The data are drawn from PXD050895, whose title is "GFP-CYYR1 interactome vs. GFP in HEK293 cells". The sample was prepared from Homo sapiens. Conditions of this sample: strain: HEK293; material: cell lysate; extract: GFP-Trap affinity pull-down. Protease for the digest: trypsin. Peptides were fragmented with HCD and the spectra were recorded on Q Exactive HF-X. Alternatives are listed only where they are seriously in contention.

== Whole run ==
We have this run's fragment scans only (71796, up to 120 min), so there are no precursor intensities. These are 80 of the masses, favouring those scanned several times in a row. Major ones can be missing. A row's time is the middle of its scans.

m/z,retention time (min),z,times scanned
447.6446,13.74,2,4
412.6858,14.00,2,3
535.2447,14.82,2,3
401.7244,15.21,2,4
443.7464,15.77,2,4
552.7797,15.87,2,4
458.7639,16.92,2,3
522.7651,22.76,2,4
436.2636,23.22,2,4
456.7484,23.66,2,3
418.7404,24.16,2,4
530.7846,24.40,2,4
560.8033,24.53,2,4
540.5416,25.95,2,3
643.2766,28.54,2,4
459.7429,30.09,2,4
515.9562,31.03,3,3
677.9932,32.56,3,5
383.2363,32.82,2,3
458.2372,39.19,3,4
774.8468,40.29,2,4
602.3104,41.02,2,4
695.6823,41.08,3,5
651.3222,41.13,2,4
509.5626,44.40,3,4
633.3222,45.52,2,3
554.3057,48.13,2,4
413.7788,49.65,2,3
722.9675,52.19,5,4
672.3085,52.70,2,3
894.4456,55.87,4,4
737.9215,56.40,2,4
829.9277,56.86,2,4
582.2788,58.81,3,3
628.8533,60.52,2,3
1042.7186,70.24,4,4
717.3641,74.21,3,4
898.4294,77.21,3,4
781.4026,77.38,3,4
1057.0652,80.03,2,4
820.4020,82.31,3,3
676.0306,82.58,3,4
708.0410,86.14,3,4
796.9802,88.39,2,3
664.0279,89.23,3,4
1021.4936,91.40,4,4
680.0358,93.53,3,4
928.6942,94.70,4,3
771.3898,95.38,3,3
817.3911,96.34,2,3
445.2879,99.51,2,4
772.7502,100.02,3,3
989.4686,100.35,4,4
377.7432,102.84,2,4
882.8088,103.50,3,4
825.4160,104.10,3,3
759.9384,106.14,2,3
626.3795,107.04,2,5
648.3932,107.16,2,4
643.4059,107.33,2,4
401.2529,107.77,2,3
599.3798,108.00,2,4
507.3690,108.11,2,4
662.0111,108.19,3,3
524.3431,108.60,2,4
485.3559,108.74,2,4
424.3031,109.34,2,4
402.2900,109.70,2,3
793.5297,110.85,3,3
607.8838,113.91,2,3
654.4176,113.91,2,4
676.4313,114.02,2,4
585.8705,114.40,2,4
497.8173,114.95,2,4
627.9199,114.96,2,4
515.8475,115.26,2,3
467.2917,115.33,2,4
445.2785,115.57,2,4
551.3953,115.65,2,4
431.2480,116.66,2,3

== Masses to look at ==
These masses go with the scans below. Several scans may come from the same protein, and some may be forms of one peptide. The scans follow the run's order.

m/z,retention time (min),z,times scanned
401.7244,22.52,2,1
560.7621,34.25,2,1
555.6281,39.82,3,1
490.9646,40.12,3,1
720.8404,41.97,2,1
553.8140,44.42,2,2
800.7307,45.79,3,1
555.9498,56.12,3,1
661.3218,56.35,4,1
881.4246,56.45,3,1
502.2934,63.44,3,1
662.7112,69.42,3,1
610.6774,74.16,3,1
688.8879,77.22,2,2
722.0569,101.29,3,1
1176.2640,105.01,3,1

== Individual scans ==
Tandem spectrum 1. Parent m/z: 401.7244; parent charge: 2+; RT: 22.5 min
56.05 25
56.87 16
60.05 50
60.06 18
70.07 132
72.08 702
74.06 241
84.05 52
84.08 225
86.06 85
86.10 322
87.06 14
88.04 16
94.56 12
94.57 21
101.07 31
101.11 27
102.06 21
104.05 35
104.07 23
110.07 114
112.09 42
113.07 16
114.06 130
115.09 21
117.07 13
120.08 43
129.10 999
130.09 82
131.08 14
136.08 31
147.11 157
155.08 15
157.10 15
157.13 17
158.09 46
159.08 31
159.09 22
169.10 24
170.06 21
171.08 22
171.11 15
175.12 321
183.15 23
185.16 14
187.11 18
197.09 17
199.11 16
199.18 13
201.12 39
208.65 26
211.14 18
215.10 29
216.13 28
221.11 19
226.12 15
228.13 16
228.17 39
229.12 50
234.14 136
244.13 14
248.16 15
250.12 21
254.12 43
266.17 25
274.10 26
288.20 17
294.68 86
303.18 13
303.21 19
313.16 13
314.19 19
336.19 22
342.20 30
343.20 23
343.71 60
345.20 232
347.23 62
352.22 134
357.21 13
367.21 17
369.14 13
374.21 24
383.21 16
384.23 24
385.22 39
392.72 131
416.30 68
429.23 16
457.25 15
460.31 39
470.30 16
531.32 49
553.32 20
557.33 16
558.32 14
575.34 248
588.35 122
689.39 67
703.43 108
Fragment annotation: imm(T) at 74.06, imm(K-NH3) at 84.08, a1 at 86.06, imm(L/I) at 86.10, imm(D) at 88.04, imm(K) at 101.11, imm(R-NH3) at 112.09, b1 at 114.06, y1-NH3 at 158.09, y1 at 175.12, a2 at 187.11, b2-H2O at 197.09, b2 at 215.10, a3 at 244.13, b3-H2O at 254.12, y4^2+ at 266.17, int TGD at 274.10, y5^2+ at 294.68, y2 at 303.21, y6-H2O^2+ at 336.19, y6^2+ at 345.20, int DLK at 357.21, b4-H2O at 369.14, prec-H2O^2+ at 392.72, y3 at 416.30, y4 at 531.32, y5 at 588.35, y6 at 689.39
First choice: [Acetyl]-ATGDLKR
Confidence: 0.99
From: Centrosomal protein of 44 kDa (CEP44, Q9C0F1)

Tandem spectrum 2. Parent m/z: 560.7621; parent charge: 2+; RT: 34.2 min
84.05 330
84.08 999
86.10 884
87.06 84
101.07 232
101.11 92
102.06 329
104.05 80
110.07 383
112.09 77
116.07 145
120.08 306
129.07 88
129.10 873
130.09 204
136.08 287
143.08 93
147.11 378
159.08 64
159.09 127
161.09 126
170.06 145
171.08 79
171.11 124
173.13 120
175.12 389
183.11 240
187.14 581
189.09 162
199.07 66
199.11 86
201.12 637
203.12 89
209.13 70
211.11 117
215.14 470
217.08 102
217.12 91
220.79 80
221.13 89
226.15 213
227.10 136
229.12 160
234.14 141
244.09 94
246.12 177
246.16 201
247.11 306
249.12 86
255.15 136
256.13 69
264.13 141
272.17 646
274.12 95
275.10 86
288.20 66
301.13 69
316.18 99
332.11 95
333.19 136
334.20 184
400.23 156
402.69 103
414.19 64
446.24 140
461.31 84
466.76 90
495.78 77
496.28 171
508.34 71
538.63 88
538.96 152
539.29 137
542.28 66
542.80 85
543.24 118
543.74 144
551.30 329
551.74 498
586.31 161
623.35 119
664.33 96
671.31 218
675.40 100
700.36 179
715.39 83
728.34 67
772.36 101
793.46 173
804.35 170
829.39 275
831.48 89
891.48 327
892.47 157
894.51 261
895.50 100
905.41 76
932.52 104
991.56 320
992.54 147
Fragment annotation: imm(E-H2O) at 84.05, imm(N) at 87.06, a1 at 101.07, imm(E) at 102.06, imm(R-NH3) at 112.09, imm(Y) at 136.08, imm(W) at 159.09, y1 at 175.12, y2-NH3 at 255.15, a2 at 264.13, y2 at 272.17, b2-H2O at 274.12, b2-NH3 at 275.10, y3 at 400.23, y4 at 586.31, y5 at 700.36, y6 at 829.39
First choice: QYENWQPR
Confidence: 0.99
From: Regulatory-associated protein of mTOR (RPTOR, Q8N122)

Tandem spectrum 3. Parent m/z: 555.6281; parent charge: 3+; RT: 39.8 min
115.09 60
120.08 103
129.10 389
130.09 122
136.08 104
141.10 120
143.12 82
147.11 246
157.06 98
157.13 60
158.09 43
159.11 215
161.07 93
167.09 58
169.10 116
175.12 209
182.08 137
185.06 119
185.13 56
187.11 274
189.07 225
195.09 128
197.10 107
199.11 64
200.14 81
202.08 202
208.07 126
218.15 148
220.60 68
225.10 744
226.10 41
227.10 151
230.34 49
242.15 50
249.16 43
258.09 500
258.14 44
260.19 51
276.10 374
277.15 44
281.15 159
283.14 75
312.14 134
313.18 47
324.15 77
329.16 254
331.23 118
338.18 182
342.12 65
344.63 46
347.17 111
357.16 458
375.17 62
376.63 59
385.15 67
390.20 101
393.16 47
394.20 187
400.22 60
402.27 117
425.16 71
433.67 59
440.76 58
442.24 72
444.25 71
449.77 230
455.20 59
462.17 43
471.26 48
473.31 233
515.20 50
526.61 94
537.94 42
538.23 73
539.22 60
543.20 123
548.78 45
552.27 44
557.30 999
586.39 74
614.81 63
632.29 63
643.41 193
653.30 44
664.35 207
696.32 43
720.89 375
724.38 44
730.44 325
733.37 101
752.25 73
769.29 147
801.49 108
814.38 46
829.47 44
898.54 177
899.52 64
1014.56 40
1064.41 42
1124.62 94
Fragment annotation: y1-NH3 at 158.09, y1 at 175.12, a2 at 197.10, b2 at 225.10, b3 at 338.18, y3 at 390.20, y7^2+ at 444.25, y9-NH3^2+ at 548.78, b5 at 552.27, y9^2+ at 557.30, y10^2+ at 614.81, y11^2+ at 664.35, y12^2+ at 720.89
First choice: SHLVDPEILRDQSR
Confidence: 0.99
From: Inactive tyrosine-protein kinase PEAK1 (PEAK1, Q9H792)
Probably co-isolated: SNM[Oxidation]GHPEPASGLAALAK [z=3] - y1 at 147.11, b2 at 202.08, y2 at 218.15, y3 at 331.23, y4 at 402.27, y5 at 473.31, b5 at 543.20, y7 at 643.41, y8 at 730.44, b7 at 769.29, y10 at 898.54

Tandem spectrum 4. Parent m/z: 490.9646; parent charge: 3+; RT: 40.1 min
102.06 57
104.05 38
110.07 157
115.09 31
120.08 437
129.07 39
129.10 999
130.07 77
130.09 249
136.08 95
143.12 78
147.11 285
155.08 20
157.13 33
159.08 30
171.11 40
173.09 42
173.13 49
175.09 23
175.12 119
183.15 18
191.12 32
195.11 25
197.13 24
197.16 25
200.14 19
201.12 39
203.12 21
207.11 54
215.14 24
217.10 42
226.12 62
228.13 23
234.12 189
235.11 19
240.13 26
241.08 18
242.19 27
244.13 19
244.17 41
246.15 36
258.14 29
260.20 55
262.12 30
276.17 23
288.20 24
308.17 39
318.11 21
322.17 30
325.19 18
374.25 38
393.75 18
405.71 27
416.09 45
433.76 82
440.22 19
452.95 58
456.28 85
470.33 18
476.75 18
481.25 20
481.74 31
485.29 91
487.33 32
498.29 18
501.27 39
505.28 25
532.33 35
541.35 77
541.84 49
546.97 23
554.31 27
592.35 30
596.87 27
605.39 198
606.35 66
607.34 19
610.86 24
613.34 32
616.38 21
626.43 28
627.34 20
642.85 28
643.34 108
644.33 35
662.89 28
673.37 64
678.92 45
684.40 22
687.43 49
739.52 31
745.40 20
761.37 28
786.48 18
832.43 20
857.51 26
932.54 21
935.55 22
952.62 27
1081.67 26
Fragment annotation: imm(E) at 102.06, imm(F) at 120.08, y1-H2O at 129.10, y1-NH3 at 130.09, y1 at 147.11, a2 at 234.12, y2-H2O at 242.19, y2 at 260.20, b2 at 262.12, y11^3+ at 452.95, y4 at 470.33, prec-NH3^3+ at 485.29, b8^2+ at 501.27, y9-H2O^2+ at 532.33, y9^2+ at 541.35, y10-NH3^2+ at 596.87, y10^2+ at 605.39, b10^2+ at 606.35, y5 at 626.43, b11^2+ at 662.89, y11^2+ at 678.92, y6 at 739.52, y8 at 952.62, y9 at 1081.67
First choice: NFKENVIRPILK
Confidence: 0.99
From: Mitochondrial disaggregase (CLPB, Q9H078)

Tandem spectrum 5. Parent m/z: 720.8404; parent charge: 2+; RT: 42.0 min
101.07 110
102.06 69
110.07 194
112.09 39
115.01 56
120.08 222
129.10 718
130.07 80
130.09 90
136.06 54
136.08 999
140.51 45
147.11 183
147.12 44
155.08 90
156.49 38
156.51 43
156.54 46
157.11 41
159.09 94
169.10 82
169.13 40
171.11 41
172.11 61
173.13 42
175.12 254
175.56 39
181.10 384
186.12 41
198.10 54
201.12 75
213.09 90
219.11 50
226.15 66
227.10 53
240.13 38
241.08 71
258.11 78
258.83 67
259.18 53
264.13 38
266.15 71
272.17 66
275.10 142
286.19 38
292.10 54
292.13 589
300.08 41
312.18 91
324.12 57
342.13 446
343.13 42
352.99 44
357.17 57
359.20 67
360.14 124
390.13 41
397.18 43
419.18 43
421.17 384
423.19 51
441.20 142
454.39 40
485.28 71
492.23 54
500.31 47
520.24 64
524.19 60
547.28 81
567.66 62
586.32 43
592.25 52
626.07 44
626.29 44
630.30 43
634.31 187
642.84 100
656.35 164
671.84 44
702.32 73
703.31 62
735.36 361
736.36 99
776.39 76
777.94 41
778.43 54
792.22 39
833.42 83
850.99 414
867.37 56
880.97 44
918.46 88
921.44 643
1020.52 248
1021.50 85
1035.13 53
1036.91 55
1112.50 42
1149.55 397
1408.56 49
Fragment annotation: imm(Q) at 101.07, imm(E) at 102.06, imm(R-NH3) at 112.09, imm(Y) at 136.08, y1-H2O at 157.11, imm(W) at 159.09, y1 at 175.12, y2 at 272.17, b2-NH3 at 275.10, b2 at 292.13, int QEV at 357.17, y3 at 359.20, b3 at 421.17, b4 at 520.24, y5 at 547.28, y11-H2O^2+ at 630.30, y6 at 634.31, y7 at 735.36, y8 at 921.44, y9 at 1020.52, y10 at 1149.55
First choice: YQEVWTSSTSPR
Confidence: 0.99
From: Inactive tyrosine-protein kinase PEAK1 (PEAK1, Q9H792)

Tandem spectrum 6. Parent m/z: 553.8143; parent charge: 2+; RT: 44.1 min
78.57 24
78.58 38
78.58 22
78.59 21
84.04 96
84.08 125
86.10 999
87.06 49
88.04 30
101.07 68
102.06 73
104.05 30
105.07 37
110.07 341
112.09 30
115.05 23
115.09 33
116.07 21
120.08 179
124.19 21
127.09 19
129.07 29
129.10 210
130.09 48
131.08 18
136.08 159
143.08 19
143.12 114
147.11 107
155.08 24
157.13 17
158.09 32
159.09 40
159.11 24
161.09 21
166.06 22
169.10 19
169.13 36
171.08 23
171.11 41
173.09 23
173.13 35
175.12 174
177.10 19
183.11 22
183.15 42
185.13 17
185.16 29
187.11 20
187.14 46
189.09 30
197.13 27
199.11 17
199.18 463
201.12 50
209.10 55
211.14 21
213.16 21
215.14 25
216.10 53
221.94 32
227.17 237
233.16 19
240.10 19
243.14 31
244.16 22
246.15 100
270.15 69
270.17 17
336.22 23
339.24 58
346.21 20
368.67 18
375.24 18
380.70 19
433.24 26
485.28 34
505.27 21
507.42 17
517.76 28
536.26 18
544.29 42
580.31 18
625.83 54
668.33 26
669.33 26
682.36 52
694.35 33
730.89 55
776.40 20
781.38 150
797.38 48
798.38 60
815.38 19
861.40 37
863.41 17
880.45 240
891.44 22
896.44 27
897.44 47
Fragment annotation: imm(Q-NH3) at 84.04, imm(K-NH3) at 84.08, imm(L/I) at 86.10, imm(N) at 87.06, imm(Q) at 101.07, imm(F) at 120.08, y1-H2O at 129.10, y1-NH3 at 130.09, y1 at 147.11, int VS-CO at 159.11, int VS-H2O at 169.10, int IV-CO at 185.16, int VS at 187.11, a2 at 199.18, y2-NH3 at 201.12, int IV at 213.16, int SQ at 216.10, b2 at 227.17, y3 at 346.21, y4 at 433.24, y5 at 580.31, y6 at 694.35, y7 at 781.38, y8-NH3 at 863.41, y8 at 880.45
First choice: LIVSNFSQAK
Confidence: 0.99
From: Inactive tyrosine-protein kinase PEAK1 (PEAK1, Q9H792)

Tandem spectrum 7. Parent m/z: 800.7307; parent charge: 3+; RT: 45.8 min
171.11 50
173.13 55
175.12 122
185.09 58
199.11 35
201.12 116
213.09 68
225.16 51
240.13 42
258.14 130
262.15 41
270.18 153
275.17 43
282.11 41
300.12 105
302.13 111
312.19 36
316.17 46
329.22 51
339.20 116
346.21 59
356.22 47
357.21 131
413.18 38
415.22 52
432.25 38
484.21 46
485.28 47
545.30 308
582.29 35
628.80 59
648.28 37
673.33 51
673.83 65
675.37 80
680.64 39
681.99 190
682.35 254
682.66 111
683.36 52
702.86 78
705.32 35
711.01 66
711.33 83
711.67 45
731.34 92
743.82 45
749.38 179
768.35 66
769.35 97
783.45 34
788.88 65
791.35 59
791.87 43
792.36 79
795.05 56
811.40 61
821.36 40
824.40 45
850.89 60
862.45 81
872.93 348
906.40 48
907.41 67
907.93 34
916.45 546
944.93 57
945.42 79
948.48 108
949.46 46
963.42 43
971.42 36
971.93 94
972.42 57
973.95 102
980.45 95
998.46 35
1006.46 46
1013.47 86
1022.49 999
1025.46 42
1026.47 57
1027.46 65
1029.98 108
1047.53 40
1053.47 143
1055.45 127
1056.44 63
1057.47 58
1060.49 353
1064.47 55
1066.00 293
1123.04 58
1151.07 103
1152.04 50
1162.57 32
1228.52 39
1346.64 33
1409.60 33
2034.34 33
Fragment annotation: y1 at 175.12, int GLS-H2O at 240.13, int GLS at 258.14, b3 at 270.18, int SPD-H2O at 282.11, int SPD at 300.12, a4 at 329.22, b4-H2O at 339.20, b4 at 357.21, y4 at 432.25, y7 at 675.37, y14^2+ at 702.86, y22^3+ at 711.01, y16^2+ at 788.88, prec-NH3^3+ at 795.05, y17^2+ at 824.40, y18^2+ at 872.93, y19-NH3^2+ at 907.93, y19^2+ at 916.45, y10 at 948.48, y20^2+ at 973.95, b22^2+ at 1013.47, y21^2+ at 1022.49, y11 at 1047.53, y22-NH3^2+ at 1057.47, y22^2+ at 1066.00, y24^2+ at 1151.07
First choice: VGLSPDSPAGDRNSVGSEGSVGSIR
Confidence: 0.99
From: Caskin-2 (CASKIN2, Q8WXE0)

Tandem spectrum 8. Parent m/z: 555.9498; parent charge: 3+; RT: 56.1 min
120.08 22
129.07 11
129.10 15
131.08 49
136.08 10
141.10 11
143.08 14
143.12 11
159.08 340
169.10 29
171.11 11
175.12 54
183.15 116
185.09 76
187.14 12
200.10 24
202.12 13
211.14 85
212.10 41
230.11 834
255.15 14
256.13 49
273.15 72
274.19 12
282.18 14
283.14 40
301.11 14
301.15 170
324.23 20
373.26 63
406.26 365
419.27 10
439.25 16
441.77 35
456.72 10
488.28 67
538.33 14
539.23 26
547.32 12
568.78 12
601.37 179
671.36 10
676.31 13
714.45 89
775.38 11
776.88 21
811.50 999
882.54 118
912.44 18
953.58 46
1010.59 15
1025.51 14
Fragment annotation: a2 at 143.12, b2 at 171.11, y1 at 175.12, y7^2+ at 456.72, y9-NH3^2+ at 568.78, y5 at 676.31, y6 at 775.38, y13^2+ at 776.88, y7 at 912.44, y8 at 1025.51
First choice: LGDQVQLHVDEAWR
Confidence: 0.90
From: Alanine--tRNA ligase, mitochondrial (AARS2, Q5JTZ9)
Probably co-isolated: TGAAPIIDVVR [z=2] - b2 at 159.08, b3 at 230.11, y2 at 274.19, b4 at 301.15, y3 at 373.26, y4 at 488.28, y5 at 601.37, y6 at 714.45, y7 at 811.50, y8 at 882.54, y9 at 953.58

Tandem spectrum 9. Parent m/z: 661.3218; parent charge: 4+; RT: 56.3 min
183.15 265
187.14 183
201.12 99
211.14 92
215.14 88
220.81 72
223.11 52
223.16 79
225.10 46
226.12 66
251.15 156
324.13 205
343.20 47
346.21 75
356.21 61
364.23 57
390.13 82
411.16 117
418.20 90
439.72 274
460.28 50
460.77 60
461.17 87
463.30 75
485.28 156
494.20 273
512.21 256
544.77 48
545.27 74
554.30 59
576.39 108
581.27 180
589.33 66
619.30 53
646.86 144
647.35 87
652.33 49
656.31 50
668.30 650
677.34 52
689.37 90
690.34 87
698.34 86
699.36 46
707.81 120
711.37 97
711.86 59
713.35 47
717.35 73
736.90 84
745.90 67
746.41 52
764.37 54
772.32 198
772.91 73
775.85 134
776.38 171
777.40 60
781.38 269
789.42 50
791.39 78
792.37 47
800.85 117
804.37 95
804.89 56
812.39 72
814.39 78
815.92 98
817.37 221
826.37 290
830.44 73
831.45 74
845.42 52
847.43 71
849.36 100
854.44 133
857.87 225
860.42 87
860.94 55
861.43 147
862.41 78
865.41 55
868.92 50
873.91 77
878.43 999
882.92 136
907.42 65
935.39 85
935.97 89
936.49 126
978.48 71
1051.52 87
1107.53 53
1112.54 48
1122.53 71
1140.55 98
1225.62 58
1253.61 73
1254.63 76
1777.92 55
Fragment annotation: int LP-CO at 183.15, int TL-CO at 187.14, int LS at 201.12, int LP at 211.14, int TL at 215.14, int HS at 225.10, int PQ at 226.12, b3 at 324.13, int QTL at 343.20, b4 at 411.16, y3 at 418.20, y7^2+ at 439.72, b5-H2O at 494.20, b5 at 512.21, y4 at 581.27, y5 at 668.30, b7 at 772.32, y13^2+ at 772.91, b13^2+ at 775.85, y6 at 781.38, int PYYYAR at 814.39, b14-H2O^2+ at 817.37, b14^2+ at 826.37, y14^2+ at 854.44, y7-H2O at 860.42, b15-H2O^2+ at 873.91, y7 at 878.43, b15^2+ at 882.92, b8 at 935.39, y15^2+ at 935.97
First choice: DAHSTPYYYARPQTLPLSYQDR
Confidence: 0.99
From: Gamma-tubulin complex component 3 (TUBGCP3, Q96CW5)

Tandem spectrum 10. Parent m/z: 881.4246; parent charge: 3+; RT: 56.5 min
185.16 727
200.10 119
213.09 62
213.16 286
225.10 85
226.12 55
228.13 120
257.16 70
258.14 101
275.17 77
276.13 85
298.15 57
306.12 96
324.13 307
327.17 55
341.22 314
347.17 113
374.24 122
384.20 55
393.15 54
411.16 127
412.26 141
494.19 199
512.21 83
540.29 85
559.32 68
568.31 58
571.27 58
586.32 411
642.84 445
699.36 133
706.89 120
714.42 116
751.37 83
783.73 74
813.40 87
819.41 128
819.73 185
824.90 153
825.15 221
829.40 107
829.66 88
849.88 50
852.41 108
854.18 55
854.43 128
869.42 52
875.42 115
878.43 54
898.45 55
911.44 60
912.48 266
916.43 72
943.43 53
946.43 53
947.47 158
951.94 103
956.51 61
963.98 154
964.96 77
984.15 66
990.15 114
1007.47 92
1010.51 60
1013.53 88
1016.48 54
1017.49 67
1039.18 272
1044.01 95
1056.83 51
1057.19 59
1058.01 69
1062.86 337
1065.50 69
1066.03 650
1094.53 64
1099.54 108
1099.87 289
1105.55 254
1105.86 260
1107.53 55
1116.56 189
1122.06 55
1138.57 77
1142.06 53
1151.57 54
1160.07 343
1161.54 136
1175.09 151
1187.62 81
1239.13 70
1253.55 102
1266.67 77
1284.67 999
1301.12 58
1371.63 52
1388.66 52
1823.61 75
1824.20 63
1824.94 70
Same neutral mass as scan 9, in a different charge state and at about the same time. Recurring here: scan 9's b3, b4, b5, y7 and y14^2+.
Fragment annotation: b3-H2O at 306.12, b3 at 324.13, b4-H2O at 393.15, b4 at 411.16, b5-H2O at 494.19, b5 at 512.21, y14^2+ at 854.43, prec-H2O^3+ at 875.42, y7 at 878.43, y16^2+ at 1017.49, y17^2+ at 1066.03, y18^2+ at 1116.56, y19-NH3^2+ at 1151.57, y19^2+ at 1160.07
First choice: DAHSTPYYYARPQTLPLSYQDR
Confidence: 0.90
From: Gamma-tubulin complex component 3 (TUBGCP3, Q96CW5)

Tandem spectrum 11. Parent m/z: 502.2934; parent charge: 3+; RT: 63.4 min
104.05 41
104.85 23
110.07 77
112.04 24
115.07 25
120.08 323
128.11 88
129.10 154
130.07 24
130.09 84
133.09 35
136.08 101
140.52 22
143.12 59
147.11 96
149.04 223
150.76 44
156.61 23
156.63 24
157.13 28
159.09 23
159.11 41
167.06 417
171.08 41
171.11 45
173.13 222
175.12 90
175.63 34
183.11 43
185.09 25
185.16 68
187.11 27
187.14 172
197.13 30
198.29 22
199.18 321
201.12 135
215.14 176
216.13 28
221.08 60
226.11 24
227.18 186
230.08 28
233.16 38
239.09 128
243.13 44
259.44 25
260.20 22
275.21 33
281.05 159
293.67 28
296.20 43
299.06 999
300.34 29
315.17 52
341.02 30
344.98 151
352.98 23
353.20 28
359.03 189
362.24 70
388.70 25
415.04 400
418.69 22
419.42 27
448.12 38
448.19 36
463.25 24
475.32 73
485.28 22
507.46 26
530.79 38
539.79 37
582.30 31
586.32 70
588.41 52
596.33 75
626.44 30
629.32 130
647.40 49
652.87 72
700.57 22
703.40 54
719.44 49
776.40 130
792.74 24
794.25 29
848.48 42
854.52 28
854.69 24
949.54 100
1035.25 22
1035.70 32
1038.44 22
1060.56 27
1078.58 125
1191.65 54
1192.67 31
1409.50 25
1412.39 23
Fragment annotation: imm(M) at 104.05, y1-H2O at 129.10, y1-NH3 at 130.09, y1 at 147.11, a2 at 173.13, b2-H2O at 183.11, b2 at 201.12, y2 at 275.21, b3-H2O at 296.20, y3 at 362.24, y4 at 475.32, y9-H2O^2+ at 530.79, y9^2+ at 539.79, y5 at 588.41, y10^2+ at 596.33, y11^2+ at 652.87, y12^2+ at 703.40, y6 at 719.44, y7 at 848.48, y8 at 949.54, y9-H2O at 1060.56, y9 at 1078.58, y10 at 1191.65
First choice: VTLLETEMLLSKK
Confidence: 0.99
From: Centrosomal protein of 44 kDa (CEP44, Q9C0F1)

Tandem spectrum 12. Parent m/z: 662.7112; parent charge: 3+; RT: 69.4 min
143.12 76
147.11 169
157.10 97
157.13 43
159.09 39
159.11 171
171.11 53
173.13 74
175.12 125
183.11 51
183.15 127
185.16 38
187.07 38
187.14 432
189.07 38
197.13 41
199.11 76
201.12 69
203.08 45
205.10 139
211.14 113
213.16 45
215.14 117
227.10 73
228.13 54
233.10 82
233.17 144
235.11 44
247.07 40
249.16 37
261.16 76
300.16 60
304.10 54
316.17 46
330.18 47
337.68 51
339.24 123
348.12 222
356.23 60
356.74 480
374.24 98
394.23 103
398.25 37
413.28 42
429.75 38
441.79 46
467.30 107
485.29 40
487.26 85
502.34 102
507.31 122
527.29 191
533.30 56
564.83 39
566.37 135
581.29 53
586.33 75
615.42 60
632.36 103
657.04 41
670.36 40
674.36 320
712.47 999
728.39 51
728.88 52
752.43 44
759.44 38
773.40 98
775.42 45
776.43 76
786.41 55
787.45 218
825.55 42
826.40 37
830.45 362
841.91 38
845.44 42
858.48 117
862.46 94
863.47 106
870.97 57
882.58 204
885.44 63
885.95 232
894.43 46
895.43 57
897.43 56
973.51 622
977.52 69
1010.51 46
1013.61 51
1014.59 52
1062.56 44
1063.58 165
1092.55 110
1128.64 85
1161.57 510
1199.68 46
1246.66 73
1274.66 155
Fragment annotation: int GL-CO at 143.12, y1 at 147.11, int GL at 171.11, int LP-CO at 183.15, int AD at 187.07, int MG at 189.07, int LP at 211.14, int QV at 228.13, int FL-CO at 233.17, int DM at 247.07, int FL at 261.16, int LAD at 300.16, int DMG at 304.10, b5^2+ at 337.68, int PLK at 339.24, y3-H2O at 356.23, y6^2+ at 356.74, y3 at 374.24, b6^2+ at 394.23, b3 at 398.25, y7^2+ at 413.28, b7^2+ at 429.75, y8^2+ at 441.79, int PLKQ at 467.30, b8^2+ at 487.26, y4 at 502.34, y9^2+ at 507.31, b4 at 527.29, y10^2+ at 564.83, int PLKQV at 566.37, b10^2+ at 581.29, y5 at 615.42, prec-NH3^3+ at 657.04, b5 at 674.36, y6 at 712.47, b6 at 787.45, y7 at 825.55, b7 at 858.48, b15-NH3^2+ at 862.46, b15^2+ at 870.97, y8 at 882.58, b8 at 973.51, y9 at 1013.61, y10 at 1128.64, b10 at 1161.57, y11 at 1199.68, a11 at 1246.66, b11 at 1274.66
First choice: RLQEFLADMGLPLKQVK
Confidence: 0.99
From: Cell division control protein 45 homolog (CDC45, O75419)
Probably co-isolated: TMDFPTPAAAFR [z=2] - y1 at 175.12, b2 at 233.10, b3 at 348.12, y6 at 632.36, y8 at 830.45, y9 at 977.52, y10 at 1092.55

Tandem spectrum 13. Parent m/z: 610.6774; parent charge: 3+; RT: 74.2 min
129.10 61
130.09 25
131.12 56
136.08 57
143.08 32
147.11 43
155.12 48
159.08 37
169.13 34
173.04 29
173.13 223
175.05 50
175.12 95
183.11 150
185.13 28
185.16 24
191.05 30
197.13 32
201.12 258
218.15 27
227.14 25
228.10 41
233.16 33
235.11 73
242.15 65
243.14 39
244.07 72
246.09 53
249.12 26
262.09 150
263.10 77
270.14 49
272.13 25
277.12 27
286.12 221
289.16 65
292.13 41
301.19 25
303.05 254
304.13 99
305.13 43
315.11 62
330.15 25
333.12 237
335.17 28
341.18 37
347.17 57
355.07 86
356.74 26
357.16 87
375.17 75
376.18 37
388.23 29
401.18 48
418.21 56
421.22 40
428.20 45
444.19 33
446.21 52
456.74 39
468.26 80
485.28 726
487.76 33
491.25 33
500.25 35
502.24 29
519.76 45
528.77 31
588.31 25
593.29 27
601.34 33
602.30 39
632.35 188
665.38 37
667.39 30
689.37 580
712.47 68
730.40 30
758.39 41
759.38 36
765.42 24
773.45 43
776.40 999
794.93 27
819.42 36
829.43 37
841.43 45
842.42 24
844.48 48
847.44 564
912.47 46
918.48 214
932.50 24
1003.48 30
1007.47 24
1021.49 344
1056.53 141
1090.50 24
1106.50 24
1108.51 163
Compared with scan 12, the neutral mass is about 156.10 Da lighter. Recurring here: that scan's y1, y6 and y6^2+. Shifted by that mass: scan 12's b3 to 242.15 (b2 here).
Fragment annotation: y1-H2O at 129.10, y1-NH3 at 130.09, y1 at 147.11, b2 at 242.15, y6^2+ at 356.74, b4-H2O at 500.25, y6 at 712.47, y13^2+ at 730.40, y14^2+ at 794.93
First choice: LQEFLADMGLPLKQVK
Confidence: 0.60
From: Cell division control protein 45 homolog (CDC45, O75419), if the peptide is right

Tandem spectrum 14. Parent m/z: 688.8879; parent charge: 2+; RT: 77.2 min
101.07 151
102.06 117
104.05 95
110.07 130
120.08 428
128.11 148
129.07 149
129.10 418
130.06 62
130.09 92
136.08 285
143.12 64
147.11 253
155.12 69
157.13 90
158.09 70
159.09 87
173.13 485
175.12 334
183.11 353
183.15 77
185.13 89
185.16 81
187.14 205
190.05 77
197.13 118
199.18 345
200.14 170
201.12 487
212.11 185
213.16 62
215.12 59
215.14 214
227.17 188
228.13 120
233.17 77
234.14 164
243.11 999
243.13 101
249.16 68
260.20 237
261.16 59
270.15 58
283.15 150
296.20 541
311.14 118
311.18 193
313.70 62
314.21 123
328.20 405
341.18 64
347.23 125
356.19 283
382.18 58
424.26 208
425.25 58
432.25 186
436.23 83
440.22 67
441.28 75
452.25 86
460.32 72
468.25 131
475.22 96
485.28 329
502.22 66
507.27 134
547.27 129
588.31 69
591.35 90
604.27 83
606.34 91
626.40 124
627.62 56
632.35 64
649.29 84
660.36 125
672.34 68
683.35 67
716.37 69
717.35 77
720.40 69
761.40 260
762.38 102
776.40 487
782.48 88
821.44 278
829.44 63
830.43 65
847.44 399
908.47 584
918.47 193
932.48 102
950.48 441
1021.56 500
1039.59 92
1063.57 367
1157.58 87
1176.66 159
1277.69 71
Against scan 11, the neutral mass is about 128.10 Da lighter. The peaks in common include scan 11's b2 and y1. Moved by the same mass: scan 11's y3 to 234.14 (y2 here), y4 to 347.23 (y3 here), y5 to 460.32 (y4 here), y6 to 591.35 (y5 here), y7 to 720.40 (y6 here).
Fragment annotation: imm(E) at 102.06, imm(M) at 104.05, y1-H2O at 129.10, y1-NH3 at 130.09, y1 at 147.11, a2 at 173.13, b2-H2O at 183.11, b2 at 201.12, y2 at 234.14, b3-H2O at 296.20, b3 at 314.21, y3 at 347.23, y4 at 460.32, y5 at 591.35, y6 at 720.40, y7 at 821.44, y8-H2O at 932.48, y8 at 950.48, y9 at 1063.57, y10 at 1176.66, y11 at 1277.69
First choice: VTLLETEMLLSK
Confidence: 0.99
From: Centrosomal protein of 44 kDa (CEP44, Q9C0F1)
Probably co-isolated: IIAATIENAQPILQIDNAR [z=3] - y1 at 175.12, b2 at 227.17, y4 at 475.22, y5 at 588.31, y6 at 716.37, y9 at 1039.59

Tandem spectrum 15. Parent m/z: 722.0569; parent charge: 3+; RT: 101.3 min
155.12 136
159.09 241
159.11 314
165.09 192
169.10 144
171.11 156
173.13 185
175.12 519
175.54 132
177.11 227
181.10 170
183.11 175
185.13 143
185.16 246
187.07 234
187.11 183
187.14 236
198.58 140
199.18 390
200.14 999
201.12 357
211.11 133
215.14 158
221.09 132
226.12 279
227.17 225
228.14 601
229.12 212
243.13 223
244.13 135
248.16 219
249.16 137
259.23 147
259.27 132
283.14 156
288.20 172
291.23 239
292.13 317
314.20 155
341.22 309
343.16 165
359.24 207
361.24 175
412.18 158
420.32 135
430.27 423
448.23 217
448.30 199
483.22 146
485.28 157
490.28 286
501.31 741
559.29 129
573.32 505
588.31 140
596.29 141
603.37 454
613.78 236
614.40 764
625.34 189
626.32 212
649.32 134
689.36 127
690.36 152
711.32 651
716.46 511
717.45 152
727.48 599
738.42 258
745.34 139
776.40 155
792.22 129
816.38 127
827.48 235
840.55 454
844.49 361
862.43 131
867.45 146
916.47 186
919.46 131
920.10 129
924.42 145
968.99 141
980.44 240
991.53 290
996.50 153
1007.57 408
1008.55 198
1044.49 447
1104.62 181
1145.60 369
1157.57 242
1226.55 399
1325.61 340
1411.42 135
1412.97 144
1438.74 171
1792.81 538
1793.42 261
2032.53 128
Fragment annotation: b2 at 221.09, y2 at 248.16, y3 at 361.24, y4 at 490.28, b5 at 559.29, y5 at 603.37, y6 at 716.46, b7 at 745.34, b8 at 816.38, y7-NH3 at 827.48, y7 at 844.49, y15^2+ at 867.45, y8 at 1007.57, b10 at 1044.49, b11 at 1157.57
First choice: YGIPQGEALDIYQIIELTK
Confidence: 0.90
From: DNA polymerase subunit gamma-1 (POLG, P54098)

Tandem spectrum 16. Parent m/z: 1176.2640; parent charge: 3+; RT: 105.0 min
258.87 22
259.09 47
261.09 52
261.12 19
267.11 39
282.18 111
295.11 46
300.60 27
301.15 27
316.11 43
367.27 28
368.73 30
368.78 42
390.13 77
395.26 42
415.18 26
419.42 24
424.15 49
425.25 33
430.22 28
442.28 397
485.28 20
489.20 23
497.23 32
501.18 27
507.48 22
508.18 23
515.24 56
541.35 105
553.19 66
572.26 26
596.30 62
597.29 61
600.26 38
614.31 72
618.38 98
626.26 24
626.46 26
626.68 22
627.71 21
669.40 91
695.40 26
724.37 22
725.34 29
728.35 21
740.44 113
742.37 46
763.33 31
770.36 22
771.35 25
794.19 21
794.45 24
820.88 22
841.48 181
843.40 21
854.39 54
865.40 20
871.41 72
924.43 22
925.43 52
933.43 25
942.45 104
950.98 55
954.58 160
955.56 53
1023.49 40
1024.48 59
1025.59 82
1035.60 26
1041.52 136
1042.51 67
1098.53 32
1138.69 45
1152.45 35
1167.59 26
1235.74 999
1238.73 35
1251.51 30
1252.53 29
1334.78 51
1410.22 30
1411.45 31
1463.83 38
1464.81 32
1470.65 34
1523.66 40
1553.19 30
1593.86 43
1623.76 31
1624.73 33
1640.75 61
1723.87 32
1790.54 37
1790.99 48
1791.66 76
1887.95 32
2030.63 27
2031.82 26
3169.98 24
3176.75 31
Fragment annotation: int EE at 259.09, int ME at 261.09, int YM-CO at 267.11, int PLA at 282.18, int YM at 295.11, int TAQ at 301.15, int DEA at 316.11, int MEE at 390.13, int PLAL at 395.26, int DEAV at 415.18, int YME at 424.15, y4-NH3 at 425.25, y4 at 442.28, b5-H2O at 497.23, b5 at 515.24, y5 at 541.35, int YMEE at 553.19, b6-H2O at 596.30, b6-NH3 at 597.29, b6 at 614.31, y12^2+ at 618.38, y6 at 669.40, b7-H2O at 724.37, b7-NH3 at 725.34, y7 at 740.44, b7 at 742.37, y8 at 841.48, b8-NH3 at 854.39, b8 at 871.41, b9-H2O at 924.43, b9-NH3 at 925.43, b9 at 942.45, y9 at 954.58, b10-H2O at 1023.49, b10-NH3 at 1024.48, y10 at 1025.59, b10 at 1041.52, b11 at 1098.53, y11 at 1138.69, y12 at 1235.74, y14 at 1463.83, b14 at 1470.65, b15-H2O at 1523.66, b16-NH3 at 1623.76, b16 at 1640.75
First choice: AVENTVQEAVGQDEAVYMEEVPLALTAQVPGLR
Confidence: 0.99
From: Alanine--tRNA ligase, mitochondrial (AARS2, Q5JTZ9)

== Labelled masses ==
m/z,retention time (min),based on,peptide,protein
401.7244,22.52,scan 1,[Acetyl]-ATGDLKR,CEP44
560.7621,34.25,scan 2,QYENWQPR,RPTOR
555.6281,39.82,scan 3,SHLVDPEILRDQSR,PEAK1
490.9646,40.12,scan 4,NFKENVIRPILK,CLPB
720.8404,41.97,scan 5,YQEVWTSSTSPR,PEAK1
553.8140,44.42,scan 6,LIVSNFSQAK,PEAK1
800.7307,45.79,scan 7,VGLSPDSPAGDRNSVGSEGSVGSIR,CASKIN2
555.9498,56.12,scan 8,LGDQVQLHVDEAWR,AARS2
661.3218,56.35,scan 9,DAHSTPYYYARPQTLPLSYQDR,TUBGCP3
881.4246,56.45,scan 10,DAHSTPYYYARPQTLPLSYQDR,TUBGCP3
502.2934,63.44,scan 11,VTLLETEMLLSKK,CEP44
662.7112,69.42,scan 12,RLQEFLADMGLPLKQVK,CDC45
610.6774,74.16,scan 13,LQEFLADMGLPLKQVK (uncertain),"CDC45, if the peptide is right"
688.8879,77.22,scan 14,VTLLETEMLLSK,CEP44
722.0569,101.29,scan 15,YGIPQGEALDIYQIIELTK,POLG
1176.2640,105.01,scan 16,AVENTVQEAVGQDEAVYMEEVPLALTAQVPGLR,AARS2

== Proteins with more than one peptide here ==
- Scans 1, 11 and 14: 3 peptides of Centrosomal protein of 44 kDa (CEP44, Q9C0F1). These scans cover residues 2-8 and 283-295 of its 390 residues.
- Scans 3, 5 and 6: 3 peptides of Inactive tyrosine-protein kinase PEAK1 (PEAK1, Q9H792). These scans cover residues 531-542, 1551-1560 and 1563-1576 of its 1746 residues.
- Scans 8 and 16: 2 peptides of Alanine--tRNA ligase, mitochondrial (AARS2, Q5JTZ9). These scans cover residues 612-625 and 679-711 of its 985 residues.